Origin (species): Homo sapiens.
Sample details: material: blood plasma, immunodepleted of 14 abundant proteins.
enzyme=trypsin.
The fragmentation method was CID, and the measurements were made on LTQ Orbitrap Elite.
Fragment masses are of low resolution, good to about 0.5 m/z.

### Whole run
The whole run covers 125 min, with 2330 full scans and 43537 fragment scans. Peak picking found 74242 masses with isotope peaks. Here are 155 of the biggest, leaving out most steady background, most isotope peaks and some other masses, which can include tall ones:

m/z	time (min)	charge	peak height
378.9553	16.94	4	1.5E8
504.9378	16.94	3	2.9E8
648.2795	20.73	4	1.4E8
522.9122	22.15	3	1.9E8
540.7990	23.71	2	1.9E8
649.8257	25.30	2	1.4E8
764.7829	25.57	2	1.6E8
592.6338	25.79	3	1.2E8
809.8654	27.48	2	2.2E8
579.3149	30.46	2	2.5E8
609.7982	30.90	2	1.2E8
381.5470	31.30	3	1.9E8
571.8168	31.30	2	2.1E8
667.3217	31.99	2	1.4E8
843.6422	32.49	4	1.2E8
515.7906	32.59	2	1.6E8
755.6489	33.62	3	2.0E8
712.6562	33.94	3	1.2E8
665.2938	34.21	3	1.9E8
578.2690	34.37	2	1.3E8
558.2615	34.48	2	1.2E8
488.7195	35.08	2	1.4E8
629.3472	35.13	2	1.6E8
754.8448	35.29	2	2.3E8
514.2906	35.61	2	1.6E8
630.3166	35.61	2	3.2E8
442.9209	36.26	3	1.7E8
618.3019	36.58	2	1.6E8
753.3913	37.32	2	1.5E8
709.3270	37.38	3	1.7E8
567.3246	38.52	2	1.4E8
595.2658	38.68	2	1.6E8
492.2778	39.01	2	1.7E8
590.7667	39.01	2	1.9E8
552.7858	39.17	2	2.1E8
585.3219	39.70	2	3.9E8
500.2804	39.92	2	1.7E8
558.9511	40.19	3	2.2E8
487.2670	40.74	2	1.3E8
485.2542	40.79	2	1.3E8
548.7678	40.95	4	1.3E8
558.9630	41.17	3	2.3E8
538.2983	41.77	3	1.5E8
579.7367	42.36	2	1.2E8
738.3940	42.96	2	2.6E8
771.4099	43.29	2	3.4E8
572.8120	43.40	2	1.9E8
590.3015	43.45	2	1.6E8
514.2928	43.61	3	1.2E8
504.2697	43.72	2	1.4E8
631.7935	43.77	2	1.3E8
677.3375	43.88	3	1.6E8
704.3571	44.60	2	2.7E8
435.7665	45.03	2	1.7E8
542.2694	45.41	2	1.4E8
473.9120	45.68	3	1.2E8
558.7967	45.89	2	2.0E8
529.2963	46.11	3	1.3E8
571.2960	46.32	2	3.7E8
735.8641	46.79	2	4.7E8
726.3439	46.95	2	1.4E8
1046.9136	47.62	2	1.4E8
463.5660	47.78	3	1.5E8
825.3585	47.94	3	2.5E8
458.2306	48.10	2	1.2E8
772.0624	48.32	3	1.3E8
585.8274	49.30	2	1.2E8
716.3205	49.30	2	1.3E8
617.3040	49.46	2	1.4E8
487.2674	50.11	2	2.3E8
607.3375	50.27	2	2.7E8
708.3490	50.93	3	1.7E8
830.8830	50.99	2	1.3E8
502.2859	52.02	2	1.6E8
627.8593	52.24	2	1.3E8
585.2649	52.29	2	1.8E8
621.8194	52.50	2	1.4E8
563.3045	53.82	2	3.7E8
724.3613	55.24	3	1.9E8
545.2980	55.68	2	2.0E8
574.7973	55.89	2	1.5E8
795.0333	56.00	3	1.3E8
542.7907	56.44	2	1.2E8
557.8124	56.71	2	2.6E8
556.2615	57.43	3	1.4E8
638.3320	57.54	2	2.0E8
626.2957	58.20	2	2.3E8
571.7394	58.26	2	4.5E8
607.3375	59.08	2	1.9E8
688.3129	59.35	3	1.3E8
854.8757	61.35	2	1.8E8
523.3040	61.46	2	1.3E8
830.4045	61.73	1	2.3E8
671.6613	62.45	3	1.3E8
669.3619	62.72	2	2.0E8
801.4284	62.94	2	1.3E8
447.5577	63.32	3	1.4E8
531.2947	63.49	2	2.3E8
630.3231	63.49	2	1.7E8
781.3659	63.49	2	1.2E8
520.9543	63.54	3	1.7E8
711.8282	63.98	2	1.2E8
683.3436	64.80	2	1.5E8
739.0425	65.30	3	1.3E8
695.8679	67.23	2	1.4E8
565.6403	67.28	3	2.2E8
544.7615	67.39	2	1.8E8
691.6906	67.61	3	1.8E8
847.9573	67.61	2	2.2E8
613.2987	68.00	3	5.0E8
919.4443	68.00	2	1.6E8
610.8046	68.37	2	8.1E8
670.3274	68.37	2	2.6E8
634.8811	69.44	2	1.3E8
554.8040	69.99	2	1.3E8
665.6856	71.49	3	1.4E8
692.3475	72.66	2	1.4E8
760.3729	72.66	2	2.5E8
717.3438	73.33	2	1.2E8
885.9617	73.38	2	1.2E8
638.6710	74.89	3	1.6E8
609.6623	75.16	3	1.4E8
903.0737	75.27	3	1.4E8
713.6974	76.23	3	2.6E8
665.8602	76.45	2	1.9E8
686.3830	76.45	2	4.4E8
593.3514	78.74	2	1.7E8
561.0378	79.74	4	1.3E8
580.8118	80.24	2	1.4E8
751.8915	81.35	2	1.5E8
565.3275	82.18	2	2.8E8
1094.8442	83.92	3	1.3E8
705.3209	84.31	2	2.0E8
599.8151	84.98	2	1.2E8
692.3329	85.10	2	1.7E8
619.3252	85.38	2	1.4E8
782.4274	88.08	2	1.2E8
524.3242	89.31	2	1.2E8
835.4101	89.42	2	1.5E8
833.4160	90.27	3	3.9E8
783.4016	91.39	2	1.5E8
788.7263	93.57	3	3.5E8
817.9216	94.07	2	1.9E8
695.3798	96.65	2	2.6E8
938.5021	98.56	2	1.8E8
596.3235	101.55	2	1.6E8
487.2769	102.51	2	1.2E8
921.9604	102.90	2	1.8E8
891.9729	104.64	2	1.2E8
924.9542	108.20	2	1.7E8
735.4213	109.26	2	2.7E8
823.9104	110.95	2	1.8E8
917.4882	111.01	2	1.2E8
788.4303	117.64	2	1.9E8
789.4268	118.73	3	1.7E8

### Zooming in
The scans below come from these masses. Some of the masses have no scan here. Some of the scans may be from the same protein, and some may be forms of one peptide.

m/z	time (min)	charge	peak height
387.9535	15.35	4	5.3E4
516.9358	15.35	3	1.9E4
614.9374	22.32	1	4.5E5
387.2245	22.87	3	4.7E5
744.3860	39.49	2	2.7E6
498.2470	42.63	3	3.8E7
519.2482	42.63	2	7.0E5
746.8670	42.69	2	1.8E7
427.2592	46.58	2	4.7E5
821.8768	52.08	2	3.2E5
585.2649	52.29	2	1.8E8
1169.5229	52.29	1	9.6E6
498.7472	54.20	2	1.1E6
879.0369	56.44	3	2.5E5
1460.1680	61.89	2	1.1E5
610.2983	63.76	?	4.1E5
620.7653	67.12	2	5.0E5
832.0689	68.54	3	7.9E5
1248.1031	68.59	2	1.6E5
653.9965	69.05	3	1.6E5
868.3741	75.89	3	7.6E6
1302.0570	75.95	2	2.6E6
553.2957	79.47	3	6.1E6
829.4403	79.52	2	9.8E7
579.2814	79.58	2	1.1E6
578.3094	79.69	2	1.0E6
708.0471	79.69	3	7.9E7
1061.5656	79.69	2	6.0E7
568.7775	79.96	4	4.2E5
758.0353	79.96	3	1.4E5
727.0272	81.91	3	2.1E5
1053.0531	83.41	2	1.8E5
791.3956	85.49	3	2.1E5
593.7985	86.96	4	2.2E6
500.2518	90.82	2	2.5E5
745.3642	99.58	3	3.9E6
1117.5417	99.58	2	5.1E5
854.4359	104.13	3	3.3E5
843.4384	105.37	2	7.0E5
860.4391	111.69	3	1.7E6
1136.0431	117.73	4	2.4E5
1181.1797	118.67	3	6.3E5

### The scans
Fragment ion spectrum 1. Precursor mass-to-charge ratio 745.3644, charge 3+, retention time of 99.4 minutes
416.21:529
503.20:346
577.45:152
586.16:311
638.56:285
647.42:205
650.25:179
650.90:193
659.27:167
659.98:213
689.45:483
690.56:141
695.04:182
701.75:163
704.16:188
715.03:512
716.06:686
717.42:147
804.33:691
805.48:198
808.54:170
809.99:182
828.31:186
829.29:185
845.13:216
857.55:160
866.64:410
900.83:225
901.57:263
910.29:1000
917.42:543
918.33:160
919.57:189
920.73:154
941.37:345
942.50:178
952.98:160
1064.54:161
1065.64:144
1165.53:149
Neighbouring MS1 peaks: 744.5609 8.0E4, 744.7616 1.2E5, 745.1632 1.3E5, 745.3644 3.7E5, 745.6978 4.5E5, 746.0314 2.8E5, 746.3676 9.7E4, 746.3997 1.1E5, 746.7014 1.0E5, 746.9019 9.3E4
Peak identities: y4 at 416.21, y5 at 503.20, b10++ at 586.16, y12++ at 647.42, b11++ at 659.27, y7 at 689.45, y7 isotope at 690.56, y13-H2O++ at 695.04, y13++ at 704.16, b12++ at 716.06, y8 at 804.33, y8 isotope at 805.48, y15++ at 809.99, b7 at 828.31, b15-H2O++ at 857.55, b15++ at 866.64, b16++ at 910.29, y9 at 917.42, y9 isotope at 918.33, b8 at 941.37, b8 isotope at 942.50, y10 at 1064.54, y11 at 1165.53
Best candidate: DKDQEVLLQTFLDDASPGDK
Assignment confidence: very strong

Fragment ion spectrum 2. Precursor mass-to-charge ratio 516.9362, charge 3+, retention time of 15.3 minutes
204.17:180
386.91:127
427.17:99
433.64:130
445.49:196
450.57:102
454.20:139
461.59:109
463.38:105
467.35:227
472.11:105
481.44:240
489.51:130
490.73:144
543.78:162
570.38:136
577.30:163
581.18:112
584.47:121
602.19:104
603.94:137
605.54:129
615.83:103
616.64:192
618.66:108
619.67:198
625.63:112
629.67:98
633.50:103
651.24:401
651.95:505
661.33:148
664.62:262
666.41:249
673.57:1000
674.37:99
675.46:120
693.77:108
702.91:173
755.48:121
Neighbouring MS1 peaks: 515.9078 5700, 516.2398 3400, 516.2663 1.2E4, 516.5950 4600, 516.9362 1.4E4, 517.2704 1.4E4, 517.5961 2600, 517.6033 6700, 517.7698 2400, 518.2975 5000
Peak identities: y2 at 204.17, b4 at 570.38, b10++ at 615.83, y6 or b5-H2O at 666.41, b11++ at 673.57, b6 at 755.48
Best candidate: FREHNAKFSLDGK
Assignment confidence: strong

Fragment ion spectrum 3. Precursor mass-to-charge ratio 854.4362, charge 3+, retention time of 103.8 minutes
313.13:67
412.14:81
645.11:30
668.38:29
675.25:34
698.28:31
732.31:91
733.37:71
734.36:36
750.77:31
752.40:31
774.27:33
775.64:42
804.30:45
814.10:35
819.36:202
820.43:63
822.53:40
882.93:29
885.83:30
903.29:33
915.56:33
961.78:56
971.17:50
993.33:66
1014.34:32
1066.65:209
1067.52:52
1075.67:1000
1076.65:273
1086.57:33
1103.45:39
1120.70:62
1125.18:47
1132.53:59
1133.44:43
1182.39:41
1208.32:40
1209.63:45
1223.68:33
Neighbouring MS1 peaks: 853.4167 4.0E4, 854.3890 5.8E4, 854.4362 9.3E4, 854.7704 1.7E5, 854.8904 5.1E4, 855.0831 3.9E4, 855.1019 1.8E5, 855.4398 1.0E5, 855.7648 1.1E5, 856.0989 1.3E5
Peak identities: b3 at 313.13, b4 at 412.14, y6 at 675.25, y7 at 732.31, y8 at 819.36, y8 isotope at 820.43, b15++ at 822.53, b17++ at 915.56, y20-H2O++ at 1066.65, y20++ at 1075.67, y21++ at 1125.18
Best candidate: AQLVPLPPSTYVEFTVSGTD[-18.0106]C[+57.0215]VAK
Assignment confidence: very weak
Other contenders: AQLVPLPPSTYVEFTVSGT[-18.0106]DC[+57.0215]VAK (very weak)

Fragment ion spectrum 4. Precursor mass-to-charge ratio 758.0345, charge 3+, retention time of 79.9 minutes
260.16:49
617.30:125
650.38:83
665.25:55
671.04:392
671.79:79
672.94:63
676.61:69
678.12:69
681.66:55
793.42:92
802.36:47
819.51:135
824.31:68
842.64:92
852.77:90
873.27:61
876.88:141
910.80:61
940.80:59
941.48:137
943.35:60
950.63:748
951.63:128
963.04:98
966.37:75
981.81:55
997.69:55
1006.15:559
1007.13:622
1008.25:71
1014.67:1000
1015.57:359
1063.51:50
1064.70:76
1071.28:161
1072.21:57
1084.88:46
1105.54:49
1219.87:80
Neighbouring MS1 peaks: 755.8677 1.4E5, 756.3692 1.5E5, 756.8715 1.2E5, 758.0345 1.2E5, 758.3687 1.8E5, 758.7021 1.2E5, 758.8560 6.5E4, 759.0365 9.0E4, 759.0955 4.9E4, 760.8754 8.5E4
Peak identities: y2 at 260.16, y10++ or b5-H2O at 617.30, y13++ at 819.51, b13++ at 824.31, y14++ at 876.88, y15++ at 950.63, b16++ at 1007.13, y16++ at 1014.67, b17++ at 1063.51, y17++ at 1071.28, y9 at 1105.54
Best candidate: MIQFDQYIKDSYDLHDLK
Assignment confidence: very strong

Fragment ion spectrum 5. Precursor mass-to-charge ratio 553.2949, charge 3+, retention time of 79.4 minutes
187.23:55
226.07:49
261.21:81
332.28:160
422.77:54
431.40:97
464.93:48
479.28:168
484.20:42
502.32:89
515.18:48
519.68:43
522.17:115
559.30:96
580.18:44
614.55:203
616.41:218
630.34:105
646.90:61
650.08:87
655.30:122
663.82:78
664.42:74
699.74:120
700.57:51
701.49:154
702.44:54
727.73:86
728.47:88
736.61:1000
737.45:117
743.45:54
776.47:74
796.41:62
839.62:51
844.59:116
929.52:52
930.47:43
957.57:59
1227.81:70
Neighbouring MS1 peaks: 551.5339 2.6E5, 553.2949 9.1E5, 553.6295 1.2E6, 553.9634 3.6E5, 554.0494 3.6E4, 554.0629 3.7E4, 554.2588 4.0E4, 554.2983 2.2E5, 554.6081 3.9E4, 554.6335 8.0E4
Peak identities: b2 at 187.23, y2 at 261.21, y3 at 332.28, y8++ at 422.77, y4 at 431.40, y9++ at 479.28, y5 at 502.32, y10++ at 515.18, b11++ at 522.17, b6 at 559.30, b13++ at 614.55, y6 at 616.41, b7 at 630.34, b14++ at 663.82, b15++ at 699.74, b8 at 701.49, b8 isotope at 702.44, y15++ at 736.61, b9-H2O at 796.41, y8 at 844.59, b10 at 929.52, y9 at 957.57, b13 at 1227.81
Best candidate: SVSDGIAALDLNAVANK
Assignment confidence: very strong

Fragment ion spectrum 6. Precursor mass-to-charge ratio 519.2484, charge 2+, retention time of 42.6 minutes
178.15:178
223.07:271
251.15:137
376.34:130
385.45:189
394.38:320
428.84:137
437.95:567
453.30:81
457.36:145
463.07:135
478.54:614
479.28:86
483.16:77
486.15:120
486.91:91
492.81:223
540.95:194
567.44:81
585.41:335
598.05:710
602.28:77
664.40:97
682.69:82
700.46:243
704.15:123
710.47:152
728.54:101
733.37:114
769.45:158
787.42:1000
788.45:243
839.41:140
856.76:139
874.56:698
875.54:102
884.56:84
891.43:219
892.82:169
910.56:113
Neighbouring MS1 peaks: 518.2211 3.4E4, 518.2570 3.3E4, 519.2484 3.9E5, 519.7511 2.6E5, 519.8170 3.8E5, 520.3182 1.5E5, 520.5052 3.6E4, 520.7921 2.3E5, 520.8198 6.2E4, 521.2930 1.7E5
Peak identities: b2 at 251.15, y6++ at 394.38, y7++ at 437.95, b4 at 453.30, y3 at 457.36, y4-H2O at 567.44, y4 at 585.41, y5 at 700.46, b6-H2O at 710.47, b6 at 728.54, y6-H2O at 769.45, y6 at 787.42, y6 isotope at 788.45, y7 at 874.56, y7 isotope at 875.54, b7 at 891.43
Best candidate: YSSDKFYK
Assignment confidence: very strong

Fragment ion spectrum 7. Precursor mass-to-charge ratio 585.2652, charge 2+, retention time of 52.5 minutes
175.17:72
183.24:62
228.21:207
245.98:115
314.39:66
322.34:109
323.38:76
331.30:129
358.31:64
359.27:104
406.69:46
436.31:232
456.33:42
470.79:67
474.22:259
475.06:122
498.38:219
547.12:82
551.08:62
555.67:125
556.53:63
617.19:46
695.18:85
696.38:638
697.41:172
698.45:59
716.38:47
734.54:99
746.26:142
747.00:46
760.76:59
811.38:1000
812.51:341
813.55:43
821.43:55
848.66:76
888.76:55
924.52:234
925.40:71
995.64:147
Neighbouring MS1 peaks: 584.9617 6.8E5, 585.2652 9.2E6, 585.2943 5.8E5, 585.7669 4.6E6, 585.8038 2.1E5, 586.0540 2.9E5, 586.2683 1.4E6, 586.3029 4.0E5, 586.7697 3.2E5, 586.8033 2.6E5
Peak identities: b3-H2O at 228.21, b3 at 245.98, y2 at 322.34, a4 at 331.30, b4 at 359.27, y3 at 436.31, b5-H2O at 456.33, b5 at 474.22, y8++ at 498.38, y5 at 696.38, y5 isotope at 697.41, b7-H2O at 716.38, b7 at 734.54, y6 at 811.38, y6 isotope at 812.51, b8 at 848.66, y7 at 924.52, y7 isotope at 925.40, y8 or b9 at 995.64
Best candidate: SSALDMENFR
Assignment confidence: very strong

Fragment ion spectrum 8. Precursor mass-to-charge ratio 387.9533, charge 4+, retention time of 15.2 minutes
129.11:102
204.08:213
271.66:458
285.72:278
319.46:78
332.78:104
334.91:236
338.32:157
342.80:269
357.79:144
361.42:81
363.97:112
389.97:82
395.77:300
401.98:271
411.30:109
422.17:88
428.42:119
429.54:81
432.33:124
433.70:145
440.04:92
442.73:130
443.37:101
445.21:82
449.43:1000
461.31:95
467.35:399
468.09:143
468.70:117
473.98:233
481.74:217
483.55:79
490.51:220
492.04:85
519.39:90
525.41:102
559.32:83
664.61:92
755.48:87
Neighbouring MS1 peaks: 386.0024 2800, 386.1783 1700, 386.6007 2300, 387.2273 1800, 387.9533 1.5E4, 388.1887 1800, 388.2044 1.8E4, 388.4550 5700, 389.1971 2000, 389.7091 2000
Peak identities: y1-H2O at 129.11, y2 at 204.08, b4++ at 285.72, y3 at 319.46, b5++ at 342.80, y4 at 432.33, b11+++ at 449.43, y9++ at 490.51, y5 at 519.39, b11-H2O++ at 664.61, b6 at 755.48
Best candidate: FREHNAKFSLDGK
Assignment confidence: very strong

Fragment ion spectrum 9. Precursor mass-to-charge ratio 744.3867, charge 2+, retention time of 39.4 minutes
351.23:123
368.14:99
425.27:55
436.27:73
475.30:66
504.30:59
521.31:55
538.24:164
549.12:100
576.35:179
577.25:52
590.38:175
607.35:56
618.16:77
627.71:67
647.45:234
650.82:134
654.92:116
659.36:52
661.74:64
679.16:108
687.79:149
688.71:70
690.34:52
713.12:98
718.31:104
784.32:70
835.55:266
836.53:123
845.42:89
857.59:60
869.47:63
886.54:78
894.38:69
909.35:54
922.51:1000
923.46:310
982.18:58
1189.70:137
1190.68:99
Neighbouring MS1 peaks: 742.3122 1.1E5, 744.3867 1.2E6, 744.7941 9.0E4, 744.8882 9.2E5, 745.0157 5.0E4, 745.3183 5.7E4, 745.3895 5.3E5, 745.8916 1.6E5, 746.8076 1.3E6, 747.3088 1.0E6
Peak identities: y7++ or a4 at 368.14, a5 at 425.27, b5-NH3 at 436.27, y4 at 475.30, y5 at 576.35, y5 isotope at 577.25, y6 at 647.45, y13++ at 659.36, y14++ at 687.79, y8 at 835.55, y8 isotope at 836.53, b10-H2O at 894.38, y9 at 922.51, y9 isotope at 923.46, y12 at 1189.70, y12 isotope at 1190.68
Best candidate: IGQD[-18.0106]GISTSATTNLK
Assignment confidence: strong

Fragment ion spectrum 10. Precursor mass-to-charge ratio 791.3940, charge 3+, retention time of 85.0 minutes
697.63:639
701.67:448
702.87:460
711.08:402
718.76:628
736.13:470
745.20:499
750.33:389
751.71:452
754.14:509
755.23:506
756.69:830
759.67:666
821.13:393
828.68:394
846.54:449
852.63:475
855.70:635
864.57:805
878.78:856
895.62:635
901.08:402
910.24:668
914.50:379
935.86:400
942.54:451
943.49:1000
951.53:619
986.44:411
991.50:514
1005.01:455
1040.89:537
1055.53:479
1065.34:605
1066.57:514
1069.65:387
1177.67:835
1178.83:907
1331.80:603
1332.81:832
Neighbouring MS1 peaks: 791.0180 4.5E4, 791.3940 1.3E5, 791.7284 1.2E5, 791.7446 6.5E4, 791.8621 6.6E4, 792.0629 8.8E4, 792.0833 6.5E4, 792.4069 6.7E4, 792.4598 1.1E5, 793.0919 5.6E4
Peak identities: b16++ at 901.08, y9 at 942.54, y17++ at 943.49, y10 at 1055.53, y19++ at 1065.34, b9 at 1069.65
Best candidate: DKDQEVLLQTFLDD[-18.0106]ASPGDKR
Assignment confidence: very weak
Other contenders: DKDQEVLLQTFLD[-18.0106]DASPGDKR (very weak); DKDQEVLLQTFLDDASPGD[-18.0106]KR (very weak); DKDQEVLLQTFLDDAS[-18.0106]PGDKR (very weak)

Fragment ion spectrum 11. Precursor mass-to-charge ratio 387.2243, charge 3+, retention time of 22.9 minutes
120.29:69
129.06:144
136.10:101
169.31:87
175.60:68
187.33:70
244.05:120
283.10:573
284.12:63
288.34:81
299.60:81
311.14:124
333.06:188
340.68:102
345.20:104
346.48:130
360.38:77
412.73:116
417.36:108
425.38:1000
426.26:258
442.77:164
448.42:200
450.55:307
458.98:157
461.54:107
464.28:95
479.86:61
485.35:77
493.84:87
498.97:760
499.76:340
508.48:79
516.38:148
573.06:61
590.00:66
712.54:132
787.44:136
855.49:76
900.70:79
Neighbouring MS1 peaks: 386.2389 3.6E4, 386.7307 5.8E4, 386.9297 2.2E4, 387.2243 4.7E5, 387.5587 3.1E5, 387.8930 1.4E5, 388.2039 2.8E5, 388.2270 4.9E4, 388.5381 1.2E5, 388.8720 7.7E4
Peak identities: Imm-F at 120.29, y1-H2O at 129.06, Imm-Y at 136.10, y2 at 244.05, a2 at 283.10, b2 at 311.14, b5++ at 345.20, y7++ at 425.38, b3 at 448.42, b7++ at 458.98, y8++ at 498.97, y6 at 712.54
Best candidate: YFHKLNIPK
Assignment confidence: very strong

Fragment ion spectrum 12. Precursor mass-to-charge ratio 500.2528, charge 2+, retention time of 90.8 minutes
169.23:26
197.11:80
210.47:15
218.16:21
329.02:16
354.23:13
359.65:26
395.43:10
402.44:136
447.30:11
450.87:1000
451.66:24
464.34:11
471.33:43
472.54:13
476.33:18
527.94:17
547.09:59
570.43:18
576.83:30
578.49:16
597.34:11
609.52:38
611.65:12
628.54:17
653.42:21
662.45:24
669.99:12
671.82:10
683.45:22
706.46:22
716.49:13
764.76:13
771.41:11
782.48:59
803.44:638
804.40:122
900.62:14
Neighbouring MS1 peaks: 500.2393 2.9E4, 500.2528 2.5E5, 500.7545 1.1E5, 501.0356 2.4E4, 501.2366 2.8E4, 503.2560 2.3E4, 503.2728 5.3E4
Peak identities: a2 at 169.23, b2 at 197.11, y2 at 218.16, y7++ at 402.44, y8++ at 450.87, b6 at 653.42, y6 at 706.46, b7 at 782.48, y7 at 803.44, y7 isotope at 804.40
Best candidate: VPPETEEAK
Assignment confidence: very strong

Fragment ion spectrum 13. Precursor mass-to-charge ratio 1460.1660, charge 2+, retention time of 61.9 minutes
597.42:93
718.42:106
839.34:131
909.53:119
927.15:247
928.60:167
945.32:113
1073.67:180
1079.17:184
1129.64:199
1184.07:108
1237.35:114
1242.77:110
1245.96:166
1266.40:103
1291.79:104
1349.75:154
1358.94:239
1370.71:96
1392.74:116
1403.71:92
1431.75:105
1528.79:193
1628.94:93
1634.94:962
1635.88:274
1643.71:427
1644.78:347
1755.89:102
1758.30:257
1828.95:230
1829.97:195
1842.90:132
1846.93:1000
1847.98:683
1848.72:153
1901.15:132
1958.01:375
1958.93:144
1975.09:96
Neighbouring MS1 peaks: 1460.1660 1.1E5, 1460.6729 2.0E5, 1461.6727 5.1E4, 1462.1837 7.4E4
Peak identities: y8 at 718.42, b8-NH3 at 928.60, b8 at 945.32, b9 at 1073.67, y25++ at 1245.96, y13 at 1291.79, b26++ at 1358.94, y14 at 1392.74, b15 at 1628.94, y17 at 1634.94, y17 isotope at 1635.88, y19-H2O at 1828.95, y19-H2O isotope at 1829.97, y19 at 1846.93, y19 isotope at 1847.98, y20-NH3 at 1958.01, y20-NH3 isotope at 1958.93, y20 at 1975.09
Best candidate: NWETEITAQPDGGKTENC[+57.0215]AVLSGAAN[+0.9840]GK
Assignment confidence: moderate

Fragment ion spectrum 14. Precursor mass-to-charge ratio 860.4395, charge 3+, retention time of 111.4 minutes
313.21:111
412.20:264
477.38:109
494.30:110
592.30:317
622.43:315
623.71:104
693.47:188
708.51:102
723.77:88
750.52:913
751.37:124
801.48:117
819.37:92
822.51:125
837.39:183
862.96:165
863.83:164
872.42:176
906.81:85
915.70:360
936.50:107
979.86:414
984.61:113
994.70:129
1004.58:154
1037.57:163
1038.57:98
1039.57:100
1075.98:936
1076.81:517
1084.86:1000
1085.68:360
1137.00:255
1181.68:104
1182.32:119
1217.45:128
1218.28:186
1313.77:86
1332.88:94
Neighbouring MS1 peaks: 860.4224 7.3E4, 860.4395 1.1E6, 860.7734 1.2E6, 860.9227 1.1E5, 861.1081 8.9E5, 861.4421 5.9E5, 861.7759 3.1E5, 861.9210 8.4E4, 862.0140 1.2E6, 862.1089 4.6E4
Peak identities: b3 at 313.21, b4 at 412.20, y4 at 477.38, y5 at 592.30, b6 at 622.43, y6 at 693.47, y7 at 750.52, y7 isotope at 751.37, y8-H2O at 819.37, b15++ at 822.51, y8 at 837.39, b16-H2O++ at 862.96, b16++ at 872.42, b17++ at 915.70, y9 at 936.50, y18++ at 979.86, b19++ at 994.70, b10 at 1004.58, y10 at 1037.57, y10 isotope at 1038.57, y20++ at 1084.86, b22++ or y22-H2O++ at 1181.68, b23++ at 1217.45, y12 at 1313.77
Best candidate: AQLVPLPPSTYVEFTVSGTDC[+57.0215]VAK
Assignment confidence: very strong

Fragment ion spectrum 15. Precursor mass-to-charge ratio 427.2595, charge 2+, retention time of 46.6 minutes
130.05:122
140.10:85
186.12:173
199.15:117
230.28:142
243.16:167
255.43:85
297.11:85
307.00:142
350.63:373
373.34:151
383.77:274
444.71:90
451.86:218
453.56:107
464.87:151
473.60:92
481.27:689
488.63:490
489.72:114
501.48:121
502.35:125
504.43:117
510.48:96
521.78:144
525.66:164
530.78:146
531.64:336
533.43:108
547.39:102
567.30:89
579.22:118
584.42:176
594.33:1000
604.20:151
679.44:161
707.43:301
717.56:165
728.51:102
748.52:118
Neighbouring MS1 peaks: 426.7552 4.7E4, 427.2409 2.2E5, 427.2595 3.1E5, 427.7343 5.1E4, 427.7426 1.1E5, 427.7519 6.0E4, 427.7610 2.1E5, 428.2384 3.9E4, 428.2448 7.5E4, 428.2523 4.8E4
Peak identities: y1-NH3 at 130.05, y4 at 502.35, b5 at 594.33, b6 at 707.43
Best candidate: IHTLELK
Assignment confidence: very weak
Other contenders: LHTEILK (very weak); LHTEIIK (very weak)

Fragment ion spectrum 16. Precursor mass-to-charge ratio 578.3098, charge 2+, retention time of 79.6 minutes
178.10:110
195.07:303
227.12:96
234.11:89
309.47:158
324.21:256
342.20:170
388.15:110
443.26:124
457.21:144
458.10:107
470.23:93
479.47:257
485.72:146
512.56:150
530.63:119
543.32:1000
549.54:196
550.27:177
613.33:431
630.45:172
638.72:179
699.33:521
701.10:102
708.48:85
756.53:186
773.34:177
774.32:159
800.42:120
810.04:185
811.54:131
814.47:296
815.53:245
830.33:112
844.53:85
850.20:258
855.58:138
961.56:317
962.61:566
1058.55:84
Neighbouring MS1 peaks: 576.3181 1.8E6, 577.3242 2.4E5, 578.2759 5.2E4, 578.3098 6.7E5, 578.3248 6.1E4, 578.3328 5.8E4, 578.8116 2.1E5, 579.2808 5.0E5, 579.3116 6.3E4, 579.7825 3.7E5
Peak identities: b2-NH3 at 178.10, b2 at 195.07, y2 at 234.11, b3-H2O at 324.21, b3 at 342.20, b4 at 457.21, y5 at 543.32, b6 at 613.33, y7 at 699.33, y8 at 814.47, y9 at 961.56
Best candidate: GHFDGVPVISK
Assignment confidence: very strong

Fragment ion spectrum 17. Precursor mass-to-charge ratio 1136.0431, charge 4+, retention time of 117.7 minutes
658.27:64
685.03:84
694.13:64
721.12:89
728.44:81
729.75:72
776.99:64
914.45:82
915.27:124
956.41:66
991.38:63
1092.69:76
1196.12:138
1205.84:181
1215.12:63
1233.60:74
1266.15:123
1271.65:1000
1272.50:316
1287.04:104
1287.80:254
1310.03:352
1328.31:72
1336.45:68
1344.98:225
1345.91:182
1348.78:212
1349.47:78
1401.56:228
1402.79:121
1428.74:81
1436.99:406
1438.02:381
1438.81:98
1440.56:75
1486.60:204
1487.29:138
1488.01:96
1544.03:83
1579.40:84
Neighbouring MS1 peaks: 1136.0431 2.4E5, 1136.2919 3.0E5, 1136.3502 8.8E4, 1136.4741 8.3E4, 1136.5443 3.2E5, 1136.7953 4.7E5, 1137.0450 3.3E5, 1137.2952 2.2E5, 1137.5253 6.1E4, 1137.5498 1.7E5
Peak identities: b11++ at 658.27, y15++ at 914.45, b8 at 956.41, y25+++ at 991.38, y31+++ at 1196.12, y20++ at 1205.84, y33+++ at 1271.65, y21++ at 1287.04, y34+++ at 1310.03, y22++ at 1344.98, b24-H2O++ at 1348.78, y23++ or y36+++ at 1401.56, y24++ at 1436.99, b13-NH3 at 1440.56, y25++ at 1486.60, y12 at 1488.01
Best candidate: QPNC[+57.0215]DDPETEEAALVAIDYINQNLPWGYKHTLNQIDEVK
Assignment confidence: strong

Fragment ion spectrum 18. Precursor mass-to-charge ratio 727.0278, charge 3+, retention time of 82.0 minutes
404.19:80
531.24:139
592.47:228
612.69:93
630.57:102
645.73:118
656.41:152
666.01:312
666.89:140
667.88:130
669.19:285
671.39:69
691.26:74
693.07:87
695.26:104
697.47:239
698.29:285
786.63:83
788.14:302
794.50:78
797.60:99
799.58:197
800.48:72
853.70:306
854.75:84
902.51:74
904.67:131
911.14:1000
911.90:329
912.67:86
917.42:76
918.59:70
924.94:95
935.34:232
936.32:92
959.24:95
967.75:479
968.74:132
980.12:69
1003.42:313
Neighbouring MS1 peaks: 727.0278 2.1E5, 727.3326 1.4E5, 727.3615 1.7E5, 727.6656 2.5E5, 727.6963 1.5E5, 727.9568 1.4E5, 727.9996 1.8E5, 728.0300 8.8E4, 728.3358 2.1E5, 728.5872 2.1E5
Peak identities: y11++ at 592.47, y12++ at 666.01, y18+++ at 669.19, y7 or y19+++ at 698.29, y14++ at 788.14, y8 at 797.60, y15++ at 853.70, b16++ at 904.67, y16++ at 911.14, y17++ at 967.75, y18++ at 1003.42
Best candidate: SSALDMEN[+0.9840]FRTEVNVLPGAK
Assignment confidence: strong

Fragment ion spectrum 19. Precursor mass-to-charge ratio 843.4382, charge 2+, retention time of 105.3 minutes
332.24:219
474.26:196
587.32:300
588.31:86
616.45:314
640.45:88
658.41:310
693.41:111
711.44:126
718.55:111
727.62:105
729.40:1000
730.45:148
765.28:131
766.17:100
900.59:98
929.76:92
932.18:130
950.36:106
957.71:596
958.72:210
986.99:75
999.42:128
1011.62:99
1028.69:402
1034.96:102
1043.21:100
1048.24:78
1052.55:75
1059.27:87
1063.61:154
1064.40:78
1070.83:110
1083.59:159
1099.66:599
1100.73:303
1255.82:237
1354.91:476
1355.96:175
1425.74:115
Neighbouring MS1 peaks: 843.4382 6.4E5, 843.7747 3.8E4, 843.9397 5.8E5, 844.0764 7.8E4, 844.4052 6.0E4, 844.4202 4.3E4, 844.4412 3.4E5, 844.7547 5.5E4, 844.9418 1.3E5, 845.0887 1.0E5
Relative to scan 5, the neutral mass is about 28.00 Da heavier. Shared peaks include scan 5's y3, y6 and y9. Moved by the same mass: scan 5's b6 to 587.32, b7 to 658.41, b13 to 1255.82.
Peak identities: y3 at 332.24, b5 at 474.26, b6 at 587.32, b6 isotope at 588.31, y6 at 616.45, b7-H2O at 640.45, b7 at 658.41, b8-H2O or y7-H2O at 711.44, y15-H2O++ at 727.62, b8 or y7 at 729.40, y9 at 957.71, y9 isotope at 958.72, y10-NH3 at 1011.62, y10 at 1028.69, b11-H2O at 1052.55, b11 at 1070.83, y11 at 1099.66, y11 isotope at 1100.73, b13 at 1255.82, b14 at 1354.91, b14 isotope at 1355.96, b15 at 1425.74
Best candidate: [+27.9949]-SVSDGIAALDLNAVANK
Assignment confidence: strong

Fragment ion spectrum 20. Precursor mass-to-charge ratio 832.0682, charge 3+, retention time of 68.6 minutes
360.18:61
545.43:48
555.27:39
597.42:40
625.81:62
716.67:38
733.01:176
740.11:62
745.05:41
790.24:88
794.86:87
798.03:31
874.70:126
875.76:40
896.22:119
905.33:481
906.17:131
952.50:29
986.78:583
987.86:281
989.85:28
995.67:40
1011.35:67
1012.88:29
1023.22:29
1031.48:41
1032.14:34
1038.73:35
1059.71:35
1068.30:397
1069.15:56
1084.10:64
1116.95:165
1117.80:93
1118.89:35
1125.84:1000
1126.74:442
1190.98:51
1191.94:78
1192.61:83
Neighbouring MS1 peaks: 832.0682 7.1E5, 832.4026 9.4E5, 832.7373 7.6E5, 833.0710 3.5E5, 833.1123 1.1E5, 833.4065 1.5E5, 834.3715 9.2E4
Peak identities: b3 at 360.18, y10++ at 545.43, y13++ at 733.01, y14++ at 790.24, y20+++ at 794.86, y8 at 874.70, y8 isotope at 875.76, y16-H2O++ at 896.22, y16++ at 905.33, y17++ at 986.78, y18++ at 1068.30, y19-H2O++ or y19-NH3++ at 1116.95, y19++ at 1125.84, y20++ at 1190.98
Best candidate: IMDYYETNSQC[+57.0215]SKPGIVFITK
Assignment confidence: very strong

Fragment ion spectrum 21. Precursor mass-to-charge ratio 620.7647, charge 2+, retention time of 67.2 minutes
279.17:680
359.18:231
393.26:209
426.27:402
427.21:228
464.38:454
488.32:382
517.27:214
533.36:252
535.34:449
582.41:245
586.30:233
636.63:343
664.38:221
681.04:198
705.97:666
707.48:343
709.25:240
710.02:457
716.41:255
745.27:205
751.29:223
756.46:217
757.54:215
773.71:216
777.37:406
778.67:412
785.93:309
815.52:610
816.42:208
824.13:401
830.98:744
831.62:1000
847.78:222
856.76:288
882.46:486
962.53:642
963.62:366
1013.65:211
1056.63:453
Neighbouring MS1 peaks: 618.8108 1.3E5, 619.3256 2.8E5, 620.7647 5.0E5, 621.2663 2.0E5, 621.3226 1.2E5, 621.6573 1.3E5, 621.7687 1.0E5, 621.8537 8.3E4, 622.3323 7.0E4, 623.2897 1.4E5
Peak identities: b3 at 359.18, y3 at 393.26, y4 at 464.38, b4 at 488.32, y5-H2O at 517.27, y5 at 535.34, b7 at 777.37, y8 at 882.46
Best candidate: [+27.9949]-NSEEFAAAMSR
Assignment confidence: strong

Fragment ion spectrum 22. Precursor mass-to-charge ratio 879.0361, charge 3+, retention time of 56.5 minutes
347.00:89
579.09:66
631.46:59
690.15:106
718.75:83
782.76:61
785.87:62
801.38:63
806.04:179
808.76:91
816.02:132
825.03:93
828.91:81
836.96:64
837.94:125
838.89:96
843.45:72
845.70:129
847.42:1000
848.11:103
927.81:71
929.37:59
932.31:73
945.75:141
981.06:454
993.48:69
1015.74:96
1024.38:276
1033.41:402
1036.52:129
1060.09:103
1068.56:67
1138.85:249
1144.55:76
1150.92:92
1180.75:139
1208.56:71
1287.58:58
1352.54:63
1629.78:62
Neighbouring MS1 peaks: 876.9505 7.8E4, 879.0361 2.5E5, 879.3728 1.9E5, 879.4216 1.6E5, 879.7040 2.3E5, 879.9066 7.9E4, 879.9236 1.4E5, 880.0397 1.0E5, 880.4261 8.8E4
Peak identities: y11++ at 690.15, y12++ at 718.75, b10 at 843.45, y15++ at 847.42, y17++ at 932.31, y18++ at 981.06, y19-H2O++ or y19-NH3++ at 1015.74, y19++ at 1024.38, y20++ at 1060.09, y22++ at 1138.85, y23-H2O++ at 1180.75
Best candidate: GISTSAASPAVGTVGM[+31.9898]DMDEDDDFSK
Assignment confidence: very weak
Other contenders: GISTSAASPAVGTVGMDM[+31.9898]DEDDDFSK (very weak)

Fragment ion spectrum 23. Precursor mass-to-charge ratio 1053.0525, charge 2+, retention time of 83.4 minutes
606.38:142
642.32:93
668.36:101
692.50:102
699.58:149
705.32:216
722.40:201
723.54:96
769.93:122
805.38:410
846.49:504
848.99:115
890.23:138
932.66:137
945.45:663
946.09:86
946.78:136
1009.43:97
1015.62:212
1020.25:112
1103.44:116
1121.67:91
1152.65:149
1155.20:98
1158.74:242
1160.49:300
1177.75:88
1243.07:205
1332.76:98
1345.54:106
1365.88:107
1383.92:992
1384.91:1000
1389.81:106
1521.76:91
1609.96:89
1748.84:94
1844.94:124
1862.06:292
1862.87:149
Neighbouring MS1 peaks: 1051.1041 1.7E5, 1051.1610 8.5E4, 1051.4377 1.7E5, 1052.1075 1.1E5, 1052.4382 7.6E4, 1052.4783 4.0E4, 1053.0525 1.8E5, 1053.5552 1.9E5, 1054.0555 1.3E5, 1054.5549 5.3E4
Peak identities: y12++ at 692.50, y6 at 699.58, b7-NH3 at 705.32, b7 at 722.40, b7 isotope at 723.54, y14++ at 805.38, y7 at 846.49, y8 at 945.45, y10 at 1158.74, b11 at 1160.49, y12-H2O at 1365.88, y12 at 1383.92, y12 isotope at 1384.91, b13-NH3 at 1389.81, b14 at 1521.76, b16 at 1748.84, b17-NH3 at 1844.94, b17 at 1862.06, b17 isotope at 1862.87
Best candidate: VVNN[-17.0265]SPQPQNVVFDVQIPK
Assignment confidence: very weak
Other contenders: VVN[-17.0265]NSPQPQNVVFDVQIPK (very weak)

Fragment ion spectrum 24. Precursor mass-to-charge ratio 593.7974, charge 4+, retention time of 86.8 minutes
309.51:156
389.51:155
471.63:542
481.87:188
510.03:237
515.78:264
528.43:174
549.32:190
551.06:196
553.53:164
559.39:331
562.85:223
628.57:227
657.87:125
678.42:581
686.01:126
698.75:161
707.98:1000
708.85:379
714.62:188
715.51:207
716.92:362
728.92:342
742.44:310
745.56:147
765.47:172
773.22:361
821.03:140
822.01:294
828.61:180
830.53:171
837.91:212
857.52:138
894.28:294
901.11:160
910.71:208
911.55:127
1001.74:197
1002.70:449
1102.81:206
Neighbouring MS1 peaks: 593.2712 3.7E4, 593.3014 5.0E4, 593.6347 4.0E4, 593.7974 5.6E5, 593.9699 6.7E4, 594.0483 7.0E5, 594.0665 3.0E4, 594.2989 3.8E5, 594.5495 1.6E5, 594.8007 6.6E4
Peak identities: no ion series assigned
Best candidate: unidentified

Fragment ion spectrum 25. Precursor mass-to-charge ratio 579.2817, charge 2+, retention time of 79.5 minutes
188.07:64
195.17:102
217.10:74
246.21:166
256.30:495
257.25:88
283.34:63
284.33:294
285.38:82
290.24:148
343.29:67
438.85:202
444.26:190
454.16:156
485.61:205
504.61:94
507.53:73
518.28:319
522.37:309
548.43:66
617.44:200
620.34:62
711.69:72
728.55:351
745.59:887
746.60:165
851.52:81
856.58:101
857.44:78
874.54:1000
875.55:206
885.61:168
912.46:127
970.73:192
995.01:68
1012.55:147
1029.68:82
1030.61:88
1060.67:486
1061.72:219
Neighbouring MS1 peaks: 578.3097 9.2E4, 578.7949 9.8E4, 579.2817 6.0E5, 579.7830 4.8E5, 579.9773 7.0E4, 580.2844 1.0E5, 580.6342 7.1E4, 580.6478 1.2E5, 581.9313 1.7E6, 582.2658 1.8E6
Peak identities: y2 at 246.21, a2 at 256.30, b2 at 284.33, y5 at 617.44, y6 at 745.59, y6 isotope at 746.60, y7-H2O at 856.58, y7 at 874.54, y7 isotope at 875.55, b7 at 912.46, y8 at 1060.67, y8 isotope at 1061.72
Best candidate: PWEQNEQVK
Assignment confidence: very strong

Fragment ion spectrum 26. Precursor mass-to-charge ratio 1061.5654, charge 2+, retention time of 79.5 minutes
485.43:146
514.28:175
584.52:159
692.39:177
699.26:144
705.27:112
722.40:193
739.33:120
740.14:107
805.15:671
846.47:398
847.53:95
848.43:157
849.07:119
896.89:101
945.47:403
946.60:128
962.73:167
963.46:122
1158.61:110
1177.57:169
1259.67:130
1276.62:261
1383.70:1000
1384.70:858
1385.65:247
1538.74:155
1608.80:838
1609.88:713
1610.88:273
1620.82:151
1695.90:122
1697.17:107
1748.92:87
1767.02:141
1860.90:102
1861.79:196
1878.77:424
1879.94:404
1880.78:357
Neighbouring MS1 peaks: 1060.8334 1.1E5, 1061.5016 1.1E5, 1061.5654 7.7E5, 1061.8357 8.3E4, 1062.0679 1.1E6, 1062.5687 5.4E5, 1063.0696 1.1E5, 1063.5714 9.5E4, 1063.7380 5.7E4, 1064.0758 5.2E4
Peak identities: y4 at 485.43, b5 at 514.28, y5 at 584.52, y12++ at 692.39, y6 at 699.26, b7-NH3 at 722.40, b7 at 739.33, y14++ at 805.15, y7 at 846.47, y7 isotope at 847.53, y15++ at 848.43, y8 at 945.47, y8 isotope at 946.60, y17++ at 962.73, y10 at 1158.61, b11 at 1177.57, b12-NH3 at 1259.67, b12 at 1276.62, y12 at 1383.70, y12 isotope at 1384.70, b14 at 1538.74, y14 at 1608.80, y14 isotope at 1609.88, b15-NH3 at 1620.82, y15 at 1695.90, b16-NH3 at 1748.92, b17-H2O at 1860.90, b17 at 1878.77, b17 isotope at 1879.94
Best candidate: VVNNSPQPQNVVFDVQIPK
Assignment confidence: very strong

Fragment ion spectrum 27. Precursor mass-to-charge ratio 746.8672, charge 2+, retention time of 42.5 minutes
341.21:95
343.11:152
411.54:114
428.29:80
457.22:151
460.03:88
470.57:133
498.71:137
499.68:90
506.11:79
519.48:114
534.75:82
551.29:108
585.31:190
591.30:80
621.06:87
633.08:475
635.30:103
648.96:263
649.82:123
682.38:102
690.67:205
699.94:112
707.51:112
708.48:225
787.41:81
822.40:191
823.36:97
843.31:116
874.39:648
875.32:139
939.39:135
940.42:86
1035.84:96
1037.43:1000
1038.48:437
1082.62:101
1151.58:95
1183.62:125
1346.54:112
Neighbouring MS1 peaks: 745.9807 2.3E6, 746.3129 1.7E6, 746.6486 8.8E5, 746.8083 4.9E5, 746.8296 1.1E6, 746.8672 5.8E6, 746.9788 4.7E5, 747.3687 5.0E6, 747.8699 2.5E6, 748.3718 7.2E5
Compared with scan 6, this peptide measures about 455.24 Da heavier. Recurring here: that scan's y3, y4, y6 and y7. Shifted by that mass: scan 6's b6 to 1183.62 (b10 here), b7 to 1346.54 (b11 here).
Peak identities: b3 at 343.11, a4 at 428.29, y3 at 457.22, y8++ at 519.48, y4 at 585.31, a5 at 591.30, y10++ at 633.08, y5-H2O at 682.38, y6 at 787.41, y7 at 874.39, y7 isotope at 875.32, y8 at 1037.43, y8 isotope at 1038.48, b10 at 1183.62, b11 at 1346.54
Best candidate: LDNIYSSDKFYK
Assignment confidence: very strong

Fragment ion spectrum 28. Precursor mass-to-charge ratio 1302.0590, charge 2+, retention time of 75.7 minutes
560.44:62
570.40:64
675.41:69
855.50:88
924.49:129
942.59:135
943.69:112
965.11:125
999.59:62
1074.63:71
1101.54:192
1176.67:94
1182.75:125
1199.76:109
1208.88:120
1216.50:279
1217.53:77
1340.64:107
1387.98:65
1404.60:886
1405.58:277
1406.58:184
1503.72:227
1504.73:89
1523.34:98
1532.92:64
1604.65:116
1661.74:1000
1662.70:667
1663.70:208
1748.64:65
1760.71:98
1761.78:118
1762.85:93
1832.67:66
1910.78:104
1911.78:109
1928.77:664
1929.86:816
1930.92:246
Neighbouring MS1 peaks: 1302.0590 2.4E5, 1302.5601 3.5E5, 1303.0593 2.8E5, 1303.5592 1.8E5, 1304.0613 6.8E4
Peak identities: a7 at 560.44, b7-H2O at 570.40, b8 at 675.41, y7 at 855.50, b11-H2O at 924.49, b11 at 942.59, y18++ at 965.11, b12 at 999.59, y9 at 1101.54, b14 at 1199.76, y10 at 1216.50, y10 isotope at 1217.53, b16 at 1387.98, y12 at 1404.60, y12 isotope at 1405.58, y13 at 1503.72, y13 isotope at 1504.73, y14 at 1604.65, y15 at 1661.74, y15 isotope at 1662.70, y16 at 1760.71, y16 isotope at 1761.78, y18-H2O at 1910.78, y18-H2O isotope at 1911.78, y18 at 1928.77, y18 isotope at 1929.86
Best candidate: GISTSAASPAVGTVGMDMDEDDDFSK
Assignment confidence: strong

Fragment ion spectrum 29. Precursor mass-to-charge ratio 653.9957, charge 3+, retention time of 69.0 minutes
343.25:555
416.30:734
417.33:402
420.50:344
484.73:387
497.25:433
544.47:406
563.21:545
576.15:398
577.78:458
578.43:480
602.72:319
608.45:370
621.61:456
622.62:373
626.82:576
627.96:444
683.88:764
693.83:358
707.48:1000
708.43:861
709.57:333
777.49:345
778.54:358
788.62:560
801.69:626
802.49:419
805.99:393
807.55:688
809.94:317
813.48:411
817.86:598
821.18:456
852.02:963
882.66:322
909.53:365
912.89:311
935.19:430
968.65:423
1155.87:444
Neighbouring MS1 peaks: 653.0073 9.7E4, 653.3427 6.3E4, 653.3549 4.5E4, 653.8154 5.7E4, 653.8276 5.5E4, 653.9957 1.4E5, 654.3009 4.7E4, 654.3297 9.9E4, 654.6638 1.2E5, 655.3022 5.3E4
Peak identities: y4 at 416.30, b7++ at 420.50, b8++ at 484.73, y8++ at 497.25, y5 at 544.47, b9++ at 577.78, y6 at 707.48, b13++ at 801.69, b8 at 968.65
Best candidate: [+27.9949]-RNLQNNAEWVYQGAIR
Assignment confidence: very weak

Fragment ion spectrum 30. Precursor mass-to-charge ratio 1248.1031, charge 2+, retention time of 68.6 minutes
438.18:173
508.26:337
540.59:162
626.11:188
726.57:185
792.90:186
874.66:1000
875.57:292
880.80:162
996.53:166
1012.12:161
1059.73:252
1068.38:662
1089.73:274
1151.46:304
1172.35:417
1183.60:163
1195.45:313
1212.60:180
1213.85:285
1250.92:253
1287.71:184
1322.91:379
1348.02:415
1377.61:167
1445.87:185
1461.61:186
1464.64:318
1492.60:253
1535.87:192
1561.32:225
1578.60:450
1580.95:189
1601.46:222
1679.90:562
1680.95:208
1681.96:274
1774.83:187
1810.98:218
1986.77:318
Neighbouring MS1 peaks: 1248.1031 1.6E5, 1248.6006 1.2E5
Peak identities: y4 at 508.26, y8 at 874.66, y8 isotope at 875.57, y18++ at 1068.38, y10 at 1089.73, y12 at 1377.61, y13 at 1464.64, b12 at 1492.60, y14 at 1578.60, y15 at 1679.90, y15 isotope at 1680.95, b15 at 1774.83, b17 at 1986.77
Best candidate: IMDYYETNSQC[+57.0215]SKPGIVFITK at M+1
Assignment confidence: very strong

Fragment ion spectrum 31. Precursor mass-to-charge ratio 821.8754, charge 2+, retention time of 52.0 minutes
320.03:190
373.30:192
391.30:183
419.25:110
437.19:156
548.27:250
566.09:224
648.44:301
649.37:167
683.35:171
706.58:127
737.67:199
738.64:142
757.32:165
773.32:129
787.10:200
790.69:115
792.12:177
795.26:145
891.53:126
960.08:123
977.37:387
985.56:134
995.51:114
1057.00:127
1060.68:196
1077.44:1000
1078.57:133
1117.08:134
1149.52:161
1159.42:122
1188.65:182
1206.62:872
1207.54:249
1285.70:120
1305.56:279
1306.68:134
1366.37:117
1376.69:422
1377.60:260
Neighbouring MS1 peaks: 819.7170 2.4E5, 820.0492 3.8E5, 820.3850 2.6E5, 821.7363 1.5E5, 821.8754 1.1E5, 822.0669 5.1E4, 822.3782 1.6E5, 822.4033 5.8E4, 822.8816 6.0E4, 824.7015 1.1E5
Peak identities: b3-H2O at 320.03, y3 at 373.30, b4-H2O at 419.25, b4 at 437.19, b5-H2O at 548.27, b5 at 566.09, y5 at 648.44, y5 isotope at 649.37, y13++ at 757.32, b9-H2O at 977.37, b9 at 995.51, y9 at 1077.44, y9 isotope at 1078.57, y10-H2O at 1188.65, y10 at 1206.62, y10 isotope at 1207.54, y11 at 1305.56, y11 isotope at 1306.68, y12 at 1376.69, y12 isotope at 1377.60
Best candidate: EHAVEGDC[+57.0215]D[-18.0106]FQLLK
Assignment confidence: moderate
Other contenders: EHAVEGD[-18.0106]C[+57.0215]DFQLLK (very weak)

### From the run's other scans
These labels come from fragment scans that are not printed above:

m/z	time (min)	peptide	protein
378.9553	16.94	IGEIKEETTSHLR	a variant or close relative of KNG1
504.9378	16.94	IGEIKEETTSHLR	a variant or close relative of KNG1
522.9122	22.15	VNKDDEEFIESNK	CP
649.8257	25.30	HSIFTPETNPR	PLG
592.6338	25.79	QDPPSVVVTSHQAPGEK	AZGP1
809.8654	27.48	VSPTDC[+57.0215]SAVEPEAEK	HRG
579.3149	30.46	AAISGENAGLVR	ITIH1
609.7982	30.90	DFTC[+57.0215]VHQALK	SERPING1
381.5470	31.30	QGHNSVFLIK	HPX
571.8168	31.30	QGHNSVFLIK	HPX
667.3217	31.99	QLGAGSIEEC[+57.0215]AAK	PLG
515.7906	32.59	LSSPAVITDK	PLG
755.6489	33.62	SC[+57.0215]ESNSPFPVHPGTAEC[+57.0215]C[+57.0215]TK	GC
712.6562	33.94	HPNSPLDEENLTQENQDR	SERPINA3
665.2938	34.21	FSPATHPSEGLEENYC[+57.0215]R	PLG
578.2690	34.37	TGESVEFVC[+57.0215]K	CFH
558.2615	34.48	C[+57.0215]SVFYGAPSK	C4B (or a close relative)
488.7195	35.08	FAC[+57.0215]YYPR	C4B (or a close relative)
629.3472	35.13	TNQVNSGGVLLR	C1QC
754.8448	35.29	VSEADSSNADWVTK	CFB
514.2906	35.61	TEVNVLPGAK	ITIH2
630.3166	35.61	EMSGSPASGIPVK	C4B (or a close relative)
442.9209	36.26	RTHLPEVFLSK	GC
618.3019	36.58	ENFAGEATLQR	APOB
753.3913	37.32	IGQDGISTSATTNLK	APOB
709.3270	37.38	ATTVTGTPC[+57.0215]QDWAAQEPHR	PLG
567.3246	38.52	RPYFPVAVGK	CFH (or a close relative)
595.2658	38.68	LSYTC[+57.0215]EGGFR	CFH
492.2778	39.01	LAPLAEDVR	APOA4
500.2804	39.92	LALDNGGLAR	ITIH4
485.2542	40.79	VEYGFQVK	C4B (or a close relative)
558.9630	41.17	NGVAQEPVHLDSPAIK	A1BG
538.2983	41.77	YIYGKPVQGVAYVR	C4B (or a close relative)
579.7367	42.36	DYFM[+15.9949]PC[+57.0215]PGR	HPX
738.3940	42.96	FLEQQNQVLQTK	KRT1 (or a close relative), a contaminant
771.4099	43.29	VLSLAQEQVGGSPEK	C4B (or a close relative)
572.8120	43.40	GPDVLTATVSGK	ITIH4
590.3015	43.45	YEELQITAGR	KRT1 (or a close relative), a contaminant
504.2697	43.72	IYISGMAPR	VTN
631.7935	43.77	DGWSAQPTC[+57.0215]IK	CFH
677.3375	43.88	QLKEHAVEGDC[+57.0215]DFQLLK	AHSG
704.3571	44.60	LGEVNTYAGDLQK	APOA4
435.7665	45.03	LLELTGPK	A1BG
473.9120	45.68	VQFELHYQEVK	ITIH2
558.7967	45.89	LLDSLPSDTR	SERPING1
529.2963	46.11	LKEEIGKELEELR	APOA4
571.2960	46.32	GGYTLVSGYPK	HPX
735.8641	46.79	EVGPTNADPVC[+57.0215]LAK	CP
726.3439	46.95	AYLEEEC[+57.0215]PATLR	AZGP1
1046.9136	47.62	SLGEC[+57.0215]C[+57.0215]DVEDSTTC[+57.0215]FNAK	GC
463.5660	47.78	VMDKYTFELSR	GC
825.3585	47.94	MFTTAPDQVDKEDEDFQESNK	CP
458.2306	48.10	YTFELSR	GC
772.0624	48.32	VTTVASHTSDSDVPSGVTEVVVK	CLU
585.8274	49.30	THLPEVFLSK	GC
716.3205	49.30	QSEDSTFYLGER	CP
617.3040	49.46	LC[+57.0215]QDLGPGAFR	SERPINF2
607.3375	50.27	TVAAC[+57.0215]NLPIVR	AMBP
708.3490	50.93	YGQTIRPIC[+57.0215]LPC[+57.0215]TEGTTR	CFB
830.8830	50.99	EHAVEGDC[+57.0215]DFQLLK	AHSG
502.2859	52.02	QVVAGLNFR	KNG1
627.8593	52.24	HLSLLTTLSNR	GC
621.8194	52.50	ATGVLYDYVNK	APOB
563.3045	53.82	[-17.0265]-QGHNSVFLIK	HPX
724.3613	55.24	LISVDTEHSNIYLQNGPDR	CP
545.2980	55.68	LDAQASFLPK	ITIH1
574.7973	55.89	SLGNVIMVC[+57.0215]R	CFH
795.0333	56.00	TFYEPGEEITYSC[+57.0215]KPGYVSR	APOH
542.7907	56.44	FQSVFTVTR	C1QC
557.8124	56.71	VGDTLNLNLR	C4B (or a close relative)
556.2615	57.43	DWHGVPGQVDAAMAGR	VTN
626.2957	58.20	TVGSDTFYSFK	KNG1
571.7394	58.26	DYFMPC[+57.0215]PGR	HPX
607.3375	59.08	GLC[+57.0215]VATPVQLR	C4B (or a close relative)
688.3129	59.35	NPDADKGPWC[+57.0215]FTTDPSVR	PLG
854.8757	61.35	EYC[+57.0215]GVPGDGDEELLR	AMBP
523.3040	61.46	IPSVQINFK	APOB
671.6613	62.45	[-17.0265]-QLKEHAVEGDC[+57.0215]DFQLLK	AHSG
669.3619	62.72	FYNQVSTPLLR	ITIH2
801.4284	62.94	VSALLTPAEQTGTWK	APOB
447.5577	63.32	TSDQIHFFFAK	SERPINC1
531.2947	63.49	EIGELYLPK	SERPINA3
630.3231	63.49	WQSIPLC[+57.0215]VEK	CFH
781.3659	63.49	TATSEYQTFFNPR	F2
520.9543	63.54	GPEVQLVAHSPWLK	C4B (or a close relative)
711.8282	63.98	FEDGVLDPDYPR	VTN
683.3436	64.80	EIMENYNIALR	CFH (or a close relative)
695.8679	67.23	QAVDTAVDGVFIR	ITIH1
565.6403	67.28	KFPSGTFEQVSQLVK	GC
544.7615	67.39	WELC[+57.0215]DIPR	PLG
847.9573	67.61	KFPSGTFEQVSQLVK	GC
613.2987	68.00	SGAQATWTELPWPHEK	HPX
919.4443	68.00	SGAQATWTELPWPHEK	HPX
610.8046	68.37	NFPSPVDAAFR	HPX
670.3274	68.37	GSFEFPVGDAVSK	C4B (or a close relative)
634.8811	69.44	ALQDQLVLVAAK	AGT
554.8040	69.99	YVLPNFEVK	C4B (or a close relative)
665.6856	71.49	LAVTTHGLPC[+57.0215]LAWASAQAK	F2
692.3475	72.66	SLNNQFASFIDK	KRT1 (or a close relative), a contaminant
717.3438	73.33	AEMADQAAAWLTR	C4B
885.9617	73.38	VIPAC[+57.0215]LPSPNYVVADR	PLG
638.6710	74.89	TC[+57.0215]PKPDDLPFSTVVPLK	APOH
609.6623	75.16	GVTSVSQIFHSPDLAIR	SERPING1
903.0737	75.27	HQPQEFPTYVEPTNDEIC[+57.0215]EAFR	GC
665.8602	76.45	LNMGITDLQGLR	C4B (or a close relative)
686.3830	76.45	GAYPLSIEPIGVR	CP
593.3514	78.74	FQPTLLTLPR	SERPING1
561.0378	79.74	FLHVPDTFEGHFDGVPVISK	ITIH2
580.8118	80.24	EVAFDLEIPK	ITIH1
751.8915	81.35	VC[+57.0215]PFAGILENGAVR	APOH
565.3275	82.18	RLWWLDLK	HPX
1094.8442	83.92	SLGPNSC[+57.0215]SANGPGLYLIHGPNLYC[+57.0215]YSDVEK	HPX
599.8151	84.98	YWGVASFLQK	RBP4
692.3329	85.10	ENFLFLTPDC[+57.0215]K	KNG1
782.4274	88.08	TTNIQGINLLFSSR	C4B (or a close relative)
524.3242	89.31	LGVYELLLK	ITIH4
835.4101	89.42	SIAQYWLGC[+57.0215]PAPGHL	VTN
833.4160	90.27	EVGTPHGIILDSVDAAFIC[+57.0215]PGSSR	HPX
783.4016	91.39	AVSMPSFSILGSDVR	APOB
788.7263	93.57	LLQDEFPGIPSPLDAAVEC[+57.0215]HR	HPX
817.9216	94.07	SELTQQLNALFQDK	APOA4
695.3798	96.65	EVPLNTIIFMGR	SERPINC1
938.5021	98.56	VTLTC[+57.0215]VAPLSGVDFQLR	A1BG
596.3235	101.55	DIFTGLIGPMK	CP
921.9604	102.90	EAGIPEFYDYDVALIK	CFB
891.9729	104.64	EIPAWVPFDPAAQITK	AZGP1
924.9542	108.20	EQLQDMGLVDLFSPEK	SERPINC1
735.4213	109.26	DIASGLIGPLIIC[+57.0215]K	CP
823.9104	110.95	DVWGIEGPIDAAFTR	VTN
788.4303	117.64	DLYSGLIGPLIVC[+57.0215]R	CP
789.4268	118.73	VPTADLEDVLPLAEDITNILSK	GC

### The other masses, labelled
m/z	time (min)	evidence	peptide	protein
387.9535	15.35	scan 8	FREHNAKFSLDGK	APOB
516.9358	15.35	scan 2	FREHNAKFSLDGK	APOB
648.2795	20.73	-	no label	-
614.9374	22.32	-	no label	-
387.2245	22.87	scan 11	YFHKLNIPK	APOB
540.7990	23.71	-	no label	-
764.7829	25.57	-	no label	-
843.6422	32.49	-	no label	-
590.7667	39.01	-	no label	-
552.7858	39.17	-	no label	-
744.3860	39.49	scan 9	IGQD[-18.0106]GISTSATTNLK	APOB
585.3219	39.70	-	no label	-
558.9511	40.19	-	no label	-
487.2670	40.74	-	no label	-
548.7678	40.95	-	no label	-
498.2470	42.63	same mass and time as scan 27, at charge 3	LDNIYSSDKFYK	APOB
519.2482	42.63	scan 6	YSSDKFYK	APOB
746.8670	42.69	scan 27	LDNIYSSDKFYK	APOB
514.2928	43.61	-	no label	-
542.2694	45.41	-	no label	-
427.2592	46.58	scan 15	IHTLELK (only a guess)	-
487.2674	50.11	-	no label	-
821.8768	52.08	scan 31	EHAVEGDC[+57.0215]D[-18.0106]FQLLK (site uncertain)	AHSG
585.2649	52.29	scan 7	SSALDMENFR	ITIH2
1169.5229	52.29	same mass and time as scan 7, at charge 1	SSALDMENFR	ITIH2
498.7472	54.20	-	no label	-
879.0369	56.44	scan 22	GISTSAASPAVGTVGM[+31.9898]DMDEDDDFSK (only a guess)	APOB, if the peptide is right
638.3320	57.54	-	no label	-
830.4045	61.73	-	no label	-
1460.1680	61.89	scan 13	NWETEITAQPDGGKTENC[+57.0215]AVLSGAAN[+0.9840]GK (uncertain)	CLEC3B, if the peptide is right
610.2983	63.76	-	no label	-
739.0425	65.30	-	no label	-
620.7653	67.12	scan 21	[+27.9949]-NSEEFAAAMSR	APOB
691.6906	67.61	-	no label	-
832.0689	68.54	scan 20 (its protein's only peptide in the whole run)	IMDYYETNSQC[+57.0215]SKPGIVFITK	CCL14 (rests on one peptide)
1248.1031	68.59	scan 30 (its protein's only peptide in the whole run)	IMDYYETNSQC[+57.0215]SKPGIVFITK at M+1	CCL14 (rests on one peptide)
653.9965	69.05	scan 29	[+27.9949]-RNLQNNAEWVYQGAIR (only a guess)	APOB, if the peptide is right
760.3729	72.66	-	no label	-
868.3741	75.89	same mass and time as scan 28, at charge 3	GISTSAASPAVGTVGMDMDEDDDFSK	APOB
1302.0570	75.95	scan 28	GISTSAASPAVGTVGMDMDEDDDFSK	APOB
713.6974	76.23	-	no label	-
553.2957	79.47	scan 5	SVSDGIAALDLNAVANK	APOB
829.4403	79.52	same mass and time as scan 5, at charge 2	SVSDGIAALDLNAVANK	APOB
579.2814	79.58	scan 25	PWEQNEQVK	APOB
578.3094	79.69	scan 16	GHFDGVPVISK	ITIH2
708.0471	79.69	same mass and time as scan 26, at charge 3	VVNNSPQPQNVVFDVQIPK	ITIH2
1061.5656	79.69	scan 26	VVNNSPQPQNVVFDVQIPK	ITIH2
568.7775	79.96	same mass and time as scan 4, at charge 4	MIQFDQYIKDSYDLHDLK	APOB
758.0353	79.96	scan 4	MIQFDQYIKDSYDLHDLK	APOB
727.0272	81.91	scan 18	SSALDMEN[+0.9840]FRTEVNVLPGAK	ITIH2
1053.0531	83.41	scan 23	VVNN[-17.0265]SPQPQNVVFDVQIPK (only a guess)	ITIH2, if the peptide is right
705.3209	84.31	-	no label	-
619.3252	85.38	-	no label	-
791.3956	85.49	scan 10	DKDQEVLLQTFLDD[-18.0106]ASPGDKR (only a guess)	APOB, if the peptide is right
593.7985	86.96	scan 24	no label	-
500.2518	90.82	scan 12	VPPETEEAK	APOB
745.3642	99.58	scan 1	DKDQEVLLQTFLDDASPGDK	APOB
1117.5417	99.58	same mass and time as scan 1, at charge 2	DKDQEVLLQTFLDDASPGDK	APOB
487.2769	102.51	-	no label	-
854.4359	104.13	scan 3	AQLVPLPPSTYVEFTVSGTD[-18.0106]C[+57.0215]VAK (only a guess)	AHSG, if the peptide is right
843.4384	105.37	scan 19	[+27.9949]-SVSDGIAALDLNAVANK	APOB
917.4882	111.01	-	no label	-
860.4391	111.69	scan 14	AQLVPLPPSTYVEFTVSGTDC[+57.0215]VAK	AHSG
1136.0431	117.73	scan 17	QPNC[+57.0215]DDPETEEAALVAIDYINQNLPWGYKHTLNQIDEVK	AHSG
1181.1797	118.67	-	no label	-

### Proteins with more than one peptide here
- Scans 1, 2, 4, 5, 6, 8, 9, 11, 12, 19, 21, 25, 27 and 28: 12 peptides of Apolipoprotein B-100 (APOB, P04114). These scans cover residues 118-128, 166-174, 538-557, 582-590, 1647-1661, 1690-1702, 1770-1781, 2178-2195, 2889-2897, 3830-3846 and 3996-4021 of its 4563 residues. Scans 10, 22 and 29 may belong here too.
- Scans 7, 16, 18 and 26: 4 peptides of Inter-alpha-trypsin inhibitor heavy chain H2 (ITIH2, P19823). These scans cover residues 94-112, 157-176 and 232-242 of its 946 residues. Scan 23 may belong here too.
- Scans 14, 17 and 31: 3 peptides of Alpha-2-HS-glycoprotein (AHSG, P02765). These scans cover residues 29-67, 107-120 and 188-211 of its 367 residues. Scan 3 may belong here too.